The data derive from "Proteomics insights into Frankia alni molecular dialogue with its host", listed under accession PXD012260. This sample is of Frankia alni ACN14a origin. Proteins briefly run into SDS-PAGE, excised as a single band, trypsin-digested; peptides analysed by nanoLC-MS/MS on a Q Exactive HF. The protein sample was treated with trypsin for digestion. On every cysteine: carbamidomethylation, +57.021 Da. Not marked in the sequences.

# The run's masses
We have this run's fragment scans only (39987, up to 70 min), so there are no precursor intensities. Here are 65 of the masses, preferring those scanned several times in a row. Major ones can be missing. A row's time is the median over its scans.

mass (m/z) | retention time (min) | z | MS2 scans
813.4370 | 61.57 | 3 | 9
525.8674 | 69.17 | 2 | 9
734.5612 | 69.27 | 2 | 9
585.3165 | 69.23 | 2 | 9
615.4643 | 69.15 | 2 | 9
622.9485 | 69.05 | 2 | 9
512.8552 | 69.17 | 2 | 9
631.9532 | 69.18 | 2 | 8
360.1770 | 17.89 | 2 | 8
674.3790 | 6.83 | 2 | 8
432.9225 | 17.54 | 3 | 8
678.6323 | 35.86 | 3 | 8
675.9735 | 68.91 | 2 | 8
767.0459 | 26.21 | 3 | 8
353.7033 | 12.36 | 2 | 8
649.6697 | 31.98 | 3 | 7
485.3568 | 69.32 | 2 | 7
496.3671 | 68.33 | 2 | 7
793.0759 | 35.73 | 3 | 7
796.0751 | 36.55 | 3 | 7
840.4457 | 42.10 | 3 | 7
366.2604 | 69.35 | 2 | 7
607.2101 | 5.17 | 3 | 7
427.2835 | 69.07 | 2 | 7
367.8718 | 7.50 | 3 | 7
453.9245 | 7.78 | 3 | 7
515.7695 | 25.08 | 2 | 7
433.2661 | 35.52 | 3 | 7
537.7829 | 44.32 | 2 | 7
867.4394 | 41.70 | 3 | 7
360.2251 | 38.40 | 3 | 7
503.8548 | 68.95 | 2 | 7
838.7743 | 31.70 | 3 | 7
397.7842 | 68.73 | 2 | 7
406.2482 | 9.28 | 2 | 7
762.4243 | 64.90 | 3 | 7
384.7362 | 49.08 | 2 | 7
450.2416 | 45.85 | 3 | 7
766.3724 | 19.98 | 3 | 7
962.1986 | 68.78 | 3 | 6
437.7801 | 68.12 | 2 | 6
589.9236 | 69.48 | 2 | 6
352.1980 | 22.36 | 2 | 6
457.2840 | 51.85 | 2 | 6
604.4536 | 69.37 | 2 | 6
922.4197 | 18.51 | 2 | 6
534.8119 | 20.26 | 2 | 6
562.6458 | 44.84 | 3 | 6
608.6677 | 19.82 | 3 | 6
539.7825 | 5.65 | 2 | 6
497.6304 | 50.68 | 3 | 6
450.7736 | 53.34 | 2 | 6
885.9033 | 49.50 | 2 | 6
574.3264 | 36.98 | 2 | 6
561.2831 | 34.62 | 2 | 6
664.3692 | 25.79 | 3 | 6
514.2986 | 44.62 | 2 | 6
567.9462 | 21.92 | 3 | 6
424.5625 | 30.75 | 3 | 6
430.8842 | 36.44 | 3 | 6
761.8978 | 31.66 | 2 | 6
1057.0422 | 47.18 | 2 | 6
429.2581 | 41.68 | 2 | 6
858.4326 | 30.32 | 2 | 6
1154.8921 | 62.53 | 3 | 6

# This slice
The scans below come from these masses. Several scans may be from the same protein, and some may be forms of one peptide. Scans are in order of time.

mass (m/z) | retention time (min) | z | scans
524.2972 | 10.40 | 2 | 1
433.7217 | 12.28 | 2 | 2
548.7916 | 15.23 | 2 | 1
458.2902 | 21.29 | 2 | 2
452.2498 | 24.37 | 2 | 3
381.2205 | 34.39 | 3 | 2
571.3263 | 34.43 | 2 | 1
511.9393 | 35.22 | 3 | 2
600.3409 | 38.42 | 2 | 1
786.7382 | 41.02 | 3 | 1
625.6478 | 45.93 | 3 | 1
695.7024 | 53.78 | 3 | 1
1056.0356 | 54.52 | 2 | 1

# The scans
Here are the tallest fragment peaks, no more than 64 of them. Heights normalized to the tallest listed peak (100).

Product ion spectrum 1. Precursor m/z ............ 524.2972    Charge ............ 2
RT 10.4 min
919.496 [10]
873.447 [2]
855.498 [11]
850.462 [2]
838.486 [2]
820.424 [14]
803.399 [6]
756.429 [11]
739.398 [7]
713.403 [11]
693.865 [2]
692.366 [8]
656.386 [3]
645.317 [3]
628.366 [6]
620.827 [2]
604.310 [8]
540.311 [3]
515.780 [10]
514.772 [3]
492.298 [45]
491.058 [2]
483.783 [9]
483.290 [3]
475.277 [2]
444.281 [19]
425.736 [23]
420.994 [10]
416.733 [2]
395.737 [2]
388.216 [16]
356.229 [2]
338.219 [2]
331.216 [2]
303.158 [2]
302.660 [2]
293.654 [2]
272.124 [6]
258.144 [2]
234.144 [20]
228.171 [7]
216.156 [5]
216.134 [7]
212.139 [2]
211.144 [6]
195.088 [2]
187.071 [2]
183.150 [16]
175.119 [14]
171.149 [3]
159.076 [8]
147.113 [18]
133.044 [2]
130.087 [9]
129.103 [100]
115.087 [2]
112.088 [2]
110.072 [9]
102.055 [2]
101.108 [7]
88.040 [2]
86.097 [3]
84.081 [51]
Sequence: KVQTM(+15.99)PLSK
How sure: 0.99
Matched peaks: y1 (147.113), y2 (234.144), y4 (444.281), y6 (692.366), y7 (820.424), y8 (919.496), b2 (228.171), b3 (356.229), b5 (604.310), b5++ (302.660), y1-H2O (129.103), y1-NH3 (130.087), y2-H2O (216.134), y6-CH4SO (628.366), y7-CH4SO (756.429), y7-NH3 (803.399), y8-CH4SO (855.498), b2-NH3 (211.144), b3-H2O (338.219), b5-CH4SO (540.311), b5-H2O++ (293.654), a1 (101.108), precursor-CH4SO++ (492.298), precursor-NH3++ (515.780), imm(K-NH3) (84.081), imm(L/I) (86.097)

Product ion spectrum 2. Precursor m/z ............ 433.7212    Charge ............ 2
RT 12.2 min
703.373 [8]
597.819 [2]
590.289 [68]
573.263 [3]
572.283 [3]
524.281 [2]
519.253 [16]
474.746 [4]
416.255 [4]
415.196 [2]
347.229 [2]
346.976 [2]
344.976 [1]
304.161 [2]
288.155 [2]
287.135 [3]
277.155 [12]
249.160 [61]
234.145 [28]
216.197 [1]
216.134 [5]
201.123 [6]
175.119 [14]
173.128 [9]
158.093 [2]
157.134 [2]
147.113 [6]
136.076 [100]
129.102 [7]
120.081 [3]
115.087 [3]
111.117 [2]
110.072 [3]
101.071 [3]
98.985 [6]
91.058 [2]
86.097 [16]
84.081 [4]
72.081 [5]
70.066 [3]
Sequence: YLASQER
How sure: 0.99
Matched peaks: y1 (175.119), y2 (304.161), y4 (519.253), y5 (590.289), y6 (703.373), b2 (277.155), y1-NH3 (158.093), y2-NH3 (287.135), y3-NH3 (415.196), y5-H2O (572.283), y5-NH3 (573.263), a2 (249.160), imm(L/I) (86.097), imm(Q) (101.071), imm(Y) (136.076)

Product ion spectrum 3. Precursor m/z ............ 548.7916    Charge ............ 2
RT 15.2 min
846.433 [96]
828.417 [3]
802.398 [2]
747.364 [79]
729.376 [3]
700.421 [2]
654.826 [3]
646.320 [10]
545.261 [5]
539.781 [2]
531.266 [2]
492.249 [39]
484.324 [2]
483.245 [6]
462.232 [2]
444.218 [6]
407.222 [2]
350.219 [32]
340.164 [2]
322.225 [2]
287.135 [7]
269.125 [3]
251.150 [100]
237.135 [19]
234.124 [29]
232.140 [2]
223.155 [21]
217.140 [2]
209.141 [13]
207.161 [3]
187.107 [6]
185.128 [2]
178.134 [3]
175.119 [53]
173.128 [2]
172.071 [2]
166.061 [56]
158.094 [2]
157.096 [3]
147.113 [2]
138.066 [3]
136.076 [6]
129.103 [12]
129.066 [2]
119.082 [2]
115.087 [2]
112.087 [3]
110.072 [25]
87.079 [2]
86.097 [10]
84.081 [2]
Sequence: IHVTTTGPDR
How sure: 0.99
Matched peaks: y1 (175.119), y4 (444.218), y6 (646.320), y7 (747.364), y8 (846.433), y9++ (492.249), b2 (251.150), b3 (350.219), y1-NH3 (158.094), y8-H2O (828.417), y9-H2O++ (483.245), a2 (223.155), a3 (322.225), precursor-H2O++ (539.781), internal HV-CO (209.141), internal HV (237.135), imm(L/I) (86.097), imm(H) (110.072), imm(R-NH3) (112.087)

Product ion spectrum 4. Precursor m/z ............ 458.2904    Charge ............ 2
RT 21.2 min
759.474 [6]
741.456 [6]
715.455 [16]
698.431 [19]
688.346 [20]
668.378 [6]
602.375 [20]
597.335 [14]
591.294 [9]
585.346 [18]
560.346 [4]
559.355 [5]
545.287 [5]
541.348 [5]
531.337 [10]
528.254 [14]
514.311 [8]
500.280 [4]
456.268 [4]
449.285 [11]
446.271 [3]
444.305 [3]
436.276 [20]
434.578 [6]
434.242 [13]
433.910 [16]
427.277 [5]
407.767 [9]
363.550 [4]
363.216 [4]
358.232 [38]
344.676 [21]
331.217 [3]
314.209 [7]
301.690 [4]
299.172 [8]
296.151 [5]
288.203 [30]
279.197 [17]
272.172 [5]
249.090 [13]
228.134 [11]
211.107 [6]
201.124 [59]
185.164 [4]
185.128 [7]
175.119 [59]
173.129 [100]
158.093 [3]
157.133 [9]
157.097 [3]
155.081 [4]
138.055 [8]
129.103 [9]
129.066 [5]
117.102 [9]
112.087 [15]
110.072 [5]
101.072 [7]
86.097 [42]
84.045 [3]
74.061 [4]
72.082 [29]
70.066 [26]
Sequence: TVIASLRR
How sure: 0.99
Matched peaks: y1 (175.119), y2 (331.217), y3 (444.305), y4 (531.337), y5 (602.375), y5++ (301.690), y6 (715.455), y6++ (358.232), y7++ (407.767), b2 (201.124), b3 (314.209), b7 (741.456), y1-NH3 (158.093), y3-NH3 (427.277), y4-NH3 (514.311), y5-NH3 (585.346), y6-NH3 (698.431), a1 (74.061), a2 (173.129), precursor-H2O++ (449.285), internal IA-CO (157.133), internal IA (185.128), imm(V) (72.082), imm(L/I) (86.097), imm(R-NH3) (112.087)

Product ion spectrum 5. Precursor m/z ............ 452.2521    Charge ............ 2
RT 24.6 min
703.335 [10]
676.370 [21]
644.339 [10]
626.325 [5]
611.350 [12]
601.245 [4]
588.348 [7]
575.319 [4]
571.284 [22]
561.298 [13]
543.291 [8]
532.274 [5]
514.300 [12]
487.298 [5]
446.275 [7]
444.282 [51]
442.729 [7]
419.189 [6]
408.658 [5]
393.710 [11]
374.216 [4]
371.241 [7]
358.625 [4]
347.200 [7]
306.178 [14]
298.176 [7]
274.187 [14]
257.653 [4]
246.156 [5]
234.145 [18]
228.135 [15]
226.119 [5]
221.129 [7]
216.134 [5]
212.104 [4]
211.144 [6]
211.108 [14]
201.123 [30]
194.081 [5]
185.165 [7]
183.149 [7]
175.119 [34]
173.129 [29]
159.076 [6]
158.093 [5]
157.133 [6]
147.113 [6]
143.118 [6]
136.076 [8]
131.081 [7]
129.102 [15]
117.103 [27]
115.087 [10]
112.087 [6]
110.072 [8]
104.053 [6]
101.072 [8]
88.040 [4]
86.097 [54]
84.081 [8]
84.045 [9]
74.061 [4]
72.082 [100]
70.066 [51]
Relative to scan 1, this peptide measures about 144.09 Da lighter. Recurring here: that scan's y1, y2 and y4.
Sequence: VQTMPLSK
How sure: 0.85
Runners-up: other, 0.15
Matched peaks: y1 (147.113), y2 (234.145), y4 (444.282), y5 (575.319), y6 (676.370), b2 (228.135), y1-H2O (129.102), y2-H2O (216.134), y7-H2O++ (393.710), b2-NH3 (211.108), internal LS-CO (173.129), internal PL-CO (183.149), internal LS (201.123), internal PL (211.144), internal PLS (298.176), imm(P) (70.066), imm(V) (72.082), imm(T) (74.061), imm(Q-NH3) (84.045), imm(K-NH3) (84.081), imm(L/I) (86.097), imm(Q) (101.072), imm(M) (104.053)

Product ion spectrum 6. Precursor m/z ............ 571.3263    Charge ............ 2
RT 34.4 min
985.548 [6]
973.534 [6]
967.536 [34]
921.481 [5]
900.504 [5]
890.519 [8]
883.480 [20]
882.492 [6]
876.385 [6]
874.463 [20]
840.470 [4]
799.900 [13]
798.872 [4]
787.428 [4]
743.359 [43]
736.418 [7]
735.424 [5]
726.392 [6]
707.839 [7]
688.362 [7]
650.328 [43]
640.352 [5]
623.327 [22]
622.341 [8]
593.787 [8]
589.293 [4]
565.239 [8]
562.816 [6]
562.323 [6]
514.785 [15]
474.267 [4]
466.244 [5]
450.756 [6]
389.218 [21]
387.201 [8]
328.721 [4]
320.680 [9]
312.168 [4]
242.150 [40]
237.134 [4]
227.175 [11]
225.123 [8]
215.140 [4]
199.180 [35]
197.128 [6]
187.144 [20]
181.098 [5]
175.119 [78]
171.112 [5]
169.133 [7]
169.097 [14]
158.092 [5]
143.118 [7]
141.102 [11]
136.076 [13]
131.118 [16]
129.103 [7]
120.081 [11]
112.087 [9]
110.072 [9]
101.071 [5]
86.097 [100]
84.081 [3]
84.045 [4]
Sequence: IQFLPRPDR
How sure: 0.99
Matched peaks: y1 (175.119), y3 (387.201), y5 (640.352), y5++ (320.680), y7 (900.504), y7++ (450.756), y8++ (514.785), b2 (242.150), b3 (389.218), b8 (967.536), y1-NH3 (158.092), y5-H2O (622.341), y5-NH3 (623.327), y5-NH3++ (312.168), y6-H2O (735.424), y7-H2O (882.492), y7-NH3 (883.480), b2-NH3 (225.123), precursor-H2O++ (562.323), precursor-NH3++ (562.816), internal PRPD (466.244), imm(Q-NH3) (84.045), imm(L/I) (86.097), imm(Q) (101.071), imm(R-NH3) (112.087), imm(F) (120.081)

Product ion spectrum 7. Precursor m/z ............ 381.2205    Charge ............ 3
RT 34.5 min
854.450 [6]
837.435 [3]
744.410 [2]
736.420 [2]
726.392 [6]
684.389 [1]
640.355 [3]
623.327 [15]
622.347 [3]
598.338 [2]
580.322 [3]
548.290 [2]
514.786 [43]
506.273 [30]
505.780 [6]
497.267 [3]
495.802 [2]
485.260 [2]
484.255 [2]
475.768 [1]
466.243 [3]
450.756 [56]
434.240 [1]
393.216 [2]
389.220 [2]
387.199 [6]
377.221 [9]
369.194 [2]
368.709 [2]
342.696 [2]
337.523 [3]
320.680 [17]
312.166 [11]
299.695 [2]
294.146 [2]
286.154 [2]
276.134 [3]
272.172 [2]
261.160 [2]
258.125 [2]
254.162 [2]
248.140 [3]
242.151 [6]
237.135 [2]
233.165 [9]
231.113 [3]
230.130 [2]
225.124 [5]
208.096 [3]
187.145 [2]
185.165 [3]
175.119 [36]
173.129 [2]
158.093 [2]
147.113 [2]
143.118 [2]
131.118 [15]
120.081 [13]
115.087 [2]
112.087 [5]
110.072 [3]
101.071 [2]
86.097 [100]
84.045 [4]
The same neutral mass as scan 6, in a different charge state and at about the same time. Recurring here: that scan's b2, b3, y1, y3, y5, y5++, y7++ and y8++.
Sequence: IQFLPRPDR
How sure: 0.99
Matched peaks: y1 (175.119), y3 (387.199), y5 (640.355), y5++ (320.680), y6++ (377.221), y7++ (450.756), y8++ (514.786), b2 (242.151), b3 (389.220), y1-NH3 (158.093), y5-H2O (622.347), y5-NH3 (623.327), y5-NH3++ (312.166), y6-NH3++ (368.709), y8-H2O++ (505.780), y8-NH3++ (506.273), b2-NH3 (225.124), internal FL-CO (233.165), internal QF-CO (248.140), internal PR (254.162), internal FL (261.160), internal QF (276.134), internal PRPD (466.243), imm(Q-NH3) (84.045), imm(L/I) (86.097), imm(Q) (101.071), imm(R-NH3) (112.087), imm(F) (120.081)

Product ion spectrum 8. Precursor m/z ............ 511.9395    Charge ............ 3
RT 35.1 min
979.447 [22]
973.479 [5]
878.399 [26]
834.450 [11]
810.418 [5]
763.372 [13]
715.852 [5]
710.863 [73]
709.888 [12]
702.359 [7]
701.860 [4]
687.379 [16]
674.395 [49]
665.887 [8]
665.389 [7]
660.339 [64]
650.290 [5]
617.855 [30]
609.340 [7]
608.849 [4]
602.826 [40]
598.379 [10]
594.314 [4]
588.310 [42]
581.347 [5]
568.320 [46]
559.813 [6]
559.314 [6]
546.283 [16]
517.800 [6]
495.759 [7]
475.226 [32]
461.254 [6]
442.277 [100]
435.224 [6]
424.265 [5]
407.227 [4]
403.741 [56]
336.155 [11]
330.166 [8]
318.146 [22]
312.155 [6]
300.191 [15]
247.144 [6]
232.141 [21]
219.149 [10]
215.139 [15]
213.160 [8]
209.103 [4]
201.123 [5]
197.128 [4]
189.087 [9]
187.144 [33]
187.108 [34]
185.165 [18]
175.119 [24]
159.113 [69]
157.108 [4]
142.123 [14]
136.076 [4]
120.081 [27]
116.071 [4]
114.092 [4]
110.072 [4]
Sequence: ITDLTYNRDPLGR
How sure: 0.98
Matched peaks: y1 (175.119), y2 (232.141), y4 (442.277), y8++ (495.759), y9++ (546.283), y10++ (602.826), y11++ (660.339), y12++ (710.863), b2 (215.139), b3 (330.166), y1-H2O (157.108), y4-H2O (424.265), y7-NH3 (810.418), y8-NH3 (973.479), y10-NH3++ (594.314), y12-H2O++ (701.860), b2-H2O (197.128), b3-H2O (312.155), a2 (187.144), imm(Y) (136.076)

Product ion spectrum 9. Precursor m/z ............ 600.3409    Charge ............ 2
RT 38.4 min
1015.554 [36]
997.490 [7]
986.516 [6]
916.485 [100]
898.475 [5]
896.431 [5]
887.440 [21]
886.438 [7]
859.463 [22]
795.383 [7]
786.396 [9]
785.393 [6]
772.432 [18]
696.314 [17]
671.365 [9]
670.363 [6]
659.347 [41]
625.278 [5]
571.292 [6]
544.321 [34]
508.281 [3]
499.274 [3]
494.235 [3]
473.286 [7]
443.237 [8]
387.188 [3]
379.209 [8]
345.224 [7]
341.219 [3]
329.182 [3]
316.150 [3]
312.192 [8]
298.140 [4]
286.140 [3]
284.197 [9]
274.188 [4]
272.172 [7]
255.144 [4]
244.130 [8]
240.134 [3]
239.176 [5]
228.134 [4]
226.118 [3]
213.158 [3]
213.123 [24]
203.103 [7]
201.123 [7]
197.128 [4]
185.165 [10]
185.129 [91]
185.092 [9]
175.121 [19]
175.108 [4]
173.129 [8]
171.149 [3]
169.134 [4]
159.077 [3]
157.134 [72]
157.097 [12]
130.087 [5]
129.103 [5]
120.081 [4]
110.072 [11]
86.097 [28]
Sequence: ALVGSLDAQAVR
How sure: 0.99
Matched peaks: y1 (175.121), y2 (274.188), y3 (345.224), y4 (473.286), y5 (544.321), y6 (659.347), y7 (772.432), y8 (859.463), y9 (916.485), y10 (1015.554), y10++ (508.281), b2 (185.129), b3 (284.197), b4 (341.219), y9-H2O (898.475), y10-H2O++ (499.274), a2 (157.134), internal VG-CO (129.103), internal VG (157.097), internal SL-CO (173.129), internal LV-CO (185.165), internal SL (201.123), internal LV (213.158), internal VGS-H2O (226.118), internal VGS (244.130), internal SLD-H2O (298.140), internal SLD (316.150), internal SLDA (387.188), imm(L/I) (86.097)
Probably mixed in: TTTTVAMDFGR (2+), giving b2 (203.103), y3 (379.209), y4 (494.235), y5 (625.278), y6 (696.314), y7 (795.383), y8 (896.431)

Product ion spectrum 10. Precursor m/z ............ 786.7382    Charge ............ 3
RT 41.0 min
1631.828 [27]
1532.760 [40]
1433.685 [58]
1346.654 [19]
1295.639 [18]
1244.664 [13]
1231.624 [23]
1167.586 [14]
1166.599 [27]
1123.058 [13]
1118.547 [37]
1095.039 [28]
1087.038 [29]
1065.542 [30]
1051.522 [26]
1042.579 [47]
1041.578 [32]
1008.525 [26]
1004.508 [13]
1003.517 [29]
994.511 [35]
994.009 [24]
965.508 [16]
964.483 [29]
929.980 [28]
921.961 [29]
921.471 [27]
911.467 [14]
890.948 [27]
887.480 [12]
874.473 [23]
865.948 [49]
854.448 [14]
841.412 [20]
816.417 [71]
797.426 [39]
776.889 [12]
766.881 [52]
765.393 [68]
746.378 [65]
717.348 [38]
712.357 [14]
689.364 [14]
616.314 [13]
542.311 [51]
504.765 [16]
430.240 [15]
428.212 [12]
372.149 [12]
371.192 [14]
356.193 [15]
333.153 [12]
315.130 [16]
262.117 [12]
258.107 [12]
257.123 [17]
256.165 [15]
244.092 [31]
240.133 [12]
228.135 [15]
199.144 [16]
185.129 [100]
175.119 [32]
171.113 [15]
Sequence: none found

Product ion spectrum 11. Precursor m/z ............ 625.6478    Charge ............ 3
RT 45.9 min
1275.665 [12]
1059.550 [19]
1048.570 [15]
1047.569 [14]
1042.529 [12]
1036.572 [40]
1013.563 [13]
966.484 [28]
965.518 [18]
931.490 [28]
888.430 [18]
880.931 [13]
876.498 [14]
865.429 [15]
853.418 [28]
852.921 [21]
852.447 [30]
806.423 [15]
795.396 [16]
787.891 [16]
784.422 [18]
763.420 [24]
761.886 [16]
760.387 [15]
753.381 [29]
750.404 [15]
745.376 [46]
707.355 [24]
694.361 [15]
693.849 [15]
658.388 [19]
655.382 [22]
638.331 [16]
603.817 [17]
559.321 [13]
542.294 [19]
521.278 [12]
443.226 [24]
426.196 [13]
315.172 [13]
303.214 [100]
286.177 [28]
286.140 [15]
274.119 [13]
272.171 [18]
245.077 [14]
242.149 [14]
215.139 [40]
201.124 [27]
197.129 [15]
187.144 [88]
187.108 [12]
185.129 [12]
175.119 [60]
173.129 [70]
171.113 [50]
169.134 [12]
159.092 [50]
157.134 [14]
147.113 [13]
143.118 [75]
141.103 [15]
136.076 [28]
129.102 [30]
Sequence: VADWQFDHLMITDKR
How sure: 0.99
Matched peaks: y1 (175.119), y2 (303.214), y6 (763.420), y7 (876.498), y8 (1013.563), y10 (1275.665), y10++ (638.331), y12++ (795.396), y13++ (852.921), y14++ (888.430), b2 (171.113), b3 (286.140), y11-NH3++ (693.849), a2 (143.118), imm(W) (159.092), y13++ isotope (853.418)

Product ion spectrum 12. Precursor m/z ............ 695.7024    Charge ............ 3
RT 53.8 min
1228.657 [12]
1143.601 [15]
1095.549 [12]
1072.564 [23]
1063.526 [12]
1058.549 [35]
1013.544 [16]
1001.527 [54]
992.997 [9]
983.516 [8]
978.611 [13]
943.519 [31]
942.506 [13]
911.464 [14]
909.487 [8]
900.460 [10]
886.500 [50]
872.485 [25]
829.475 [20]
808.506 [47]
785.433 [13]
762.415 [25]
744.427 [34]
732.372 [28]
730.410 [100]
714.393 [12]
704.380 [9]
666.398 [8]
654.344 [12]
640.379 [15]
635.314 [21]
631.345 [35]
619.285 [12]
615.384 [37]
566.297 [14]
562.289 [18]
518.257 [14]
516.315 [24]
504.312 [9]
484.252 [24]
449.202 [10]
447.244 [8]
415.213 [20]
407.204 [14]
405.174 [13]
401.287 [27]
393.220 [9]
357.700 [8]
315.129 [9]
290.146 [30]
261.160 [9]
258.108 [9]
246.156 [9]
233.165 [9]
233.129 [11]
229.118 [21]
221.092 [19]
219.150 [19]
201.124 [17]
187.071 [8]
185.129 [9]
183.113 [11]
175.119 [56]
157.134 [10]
Sequence: LDPAHTPPLAADGVDVDLLR
How sure: 0.99
Matched peaks: y1 (175.119), y3 (401.287), y4 (516.315), y5 (615.384), y6 (730.410), y7 (829.475), y8 (886.500), y9 (1001.527), y10 (1072.564), y11 (1143.601), b2 (229.118), b6 (635.314), b7 (732.372), b8++ (415.213), b9 (942.506), b10 (1013.544), y9-H2O (983.516), a2 (201.124), internal LA-CO (157.134), internal LA (185.129), internal AD (187.071), internal AAD (258.108), internal AADG (315.129), internal PAHT (407.204)

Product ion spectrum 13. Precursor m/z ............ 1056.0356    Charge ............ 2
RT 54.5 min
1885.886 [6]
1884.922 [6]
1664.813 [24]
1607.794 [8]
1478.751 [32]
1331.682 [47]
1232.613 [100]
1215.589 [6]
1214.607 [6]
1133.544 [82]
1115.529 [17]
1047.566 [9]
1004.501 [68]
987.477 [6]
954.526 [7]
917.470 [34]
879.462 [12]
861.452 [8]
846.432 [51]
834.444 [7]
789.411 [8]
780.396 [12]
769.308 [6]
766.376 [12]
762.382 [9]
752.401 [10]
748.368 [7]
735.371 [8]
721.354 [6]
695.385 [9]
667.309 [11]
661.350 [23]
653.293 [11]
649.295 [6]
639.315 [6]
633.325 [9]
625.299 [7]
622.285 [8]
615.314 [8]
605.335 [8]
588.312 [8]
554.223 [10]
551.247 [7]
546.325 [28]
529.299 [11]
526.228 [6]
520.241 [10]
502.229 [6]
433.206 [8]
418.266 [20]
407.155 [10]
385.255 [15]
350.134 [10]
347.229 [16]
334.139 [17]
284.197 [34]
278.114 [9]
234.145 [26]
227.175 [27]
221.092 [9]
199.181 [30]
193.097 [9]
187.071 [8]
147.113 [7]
Sequence: LLGYGEFVVESAGQDQALSK
How sure: 0.99
Matched peaks: y1 (147.113), y2 (234.145), y3 (347.229), y4 (418.266), y5 (546.325), y6 (661.350), y7 (789.411), y8 (846.432), y9 (917.470), y10 (1004.501), y11 (1133.544), y12 (1232.613), y13 (1331.682), y14 (1478.751), y15 (1607.794), y16 (1664.813), b2 (227.175), b3 (284.197), b6 (633.325), b7 (780.396), b8 (879.462), y5-NH3 (529.299), y10-NH3 (987.477), y11-H2O (1115.529), y12-H2O (1214.607), y12-NH3 (1215.589), b6-H2O (615.314), b7-H2O (762.382), b8-H2O (861.452), a2 (199.181), a7 (752.401), internal GE (187.071), internal GY-CO (193.097), internal GY (221.092), internal GYG (278.114), internal GEF (334.139), internal YGE (350.134), internal GYGE (407.155), internal GEFV (433.206)

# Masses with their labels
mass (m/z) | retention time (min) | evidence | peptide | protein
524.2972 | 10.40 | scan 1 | KVQTM(+15.99)PLSK | YdbS-like PH domain-containing protein (Q0RP62)
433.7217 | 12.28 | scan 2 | YLASQER | YdbS-like PH domain-containing protein (Q0RP62)
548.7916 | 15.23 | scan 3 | IHVTTTGPDR | Mycothiol-dependent maleylpyruvate isomerase metal-binding domain-containing protein (Q0RBU4)
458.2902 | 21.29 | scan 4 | TVIASLRR | Mycothiol-dependent maleylpyruvate isomerase metal-binding domain-containing protein (Q0RBU4)
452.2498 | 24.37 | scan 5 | VQTMPLSK | YdbS-like PH domain-containing protein (Q0RP62)
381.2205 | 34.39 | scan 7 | IQFLPRPDR | YdbS-like PH domain-containing protein (Q0RP62)
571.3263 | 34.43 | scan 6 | IQFLPRPDR | YdbS-like PH domain-containing protein (Q0RP62)
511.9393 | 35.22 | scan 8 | ITDLTYNRDPLGR | YdbS-like PH domain-containing protein (Q0RP62)
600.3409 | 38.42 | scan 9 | ALVGSLDAQAVR | Mycothiol-dependent maleylpyruvate isomerase metal-binding domain-containing protein (Q0RBU4)
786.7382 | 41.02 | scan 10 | unlabelled | -
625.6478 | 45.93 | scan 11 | VADWQFDHLMITDKR | YdbS-like PH domain-containing protein (Q0RP62)
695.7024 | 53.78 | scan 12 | LDPAHTPPLAADGVDVDLLR | Mycothiol-dependent maleylpyruvate isomerase metal-binding domain-containing protein (Q0RBU4)
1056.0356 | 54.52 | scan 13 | LLGYGEFVVESAGQDQALSK | YdbS-like PH domain-containing protein (Q0RP62)

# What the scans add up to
- Scans 1, 2, 5, 6, 7, 8, 11 and 13: 7 peptides of YdbS-like PH domain-containing protein (FRAAL2022, Q0RP62). These scans cover residues 15-21, 83-97 and 108-158 of its 178 residues.
- Scans 3, 4, 9 and 12: 4 peptides of Mycothiol-dependent maleylpyruvate isomerase metal-binding domain-containing protein (FRAAL6463, Q0RBU4). These scans cover residues 6-13, 20-31, 182-191 and 230-249 of its 255 residues.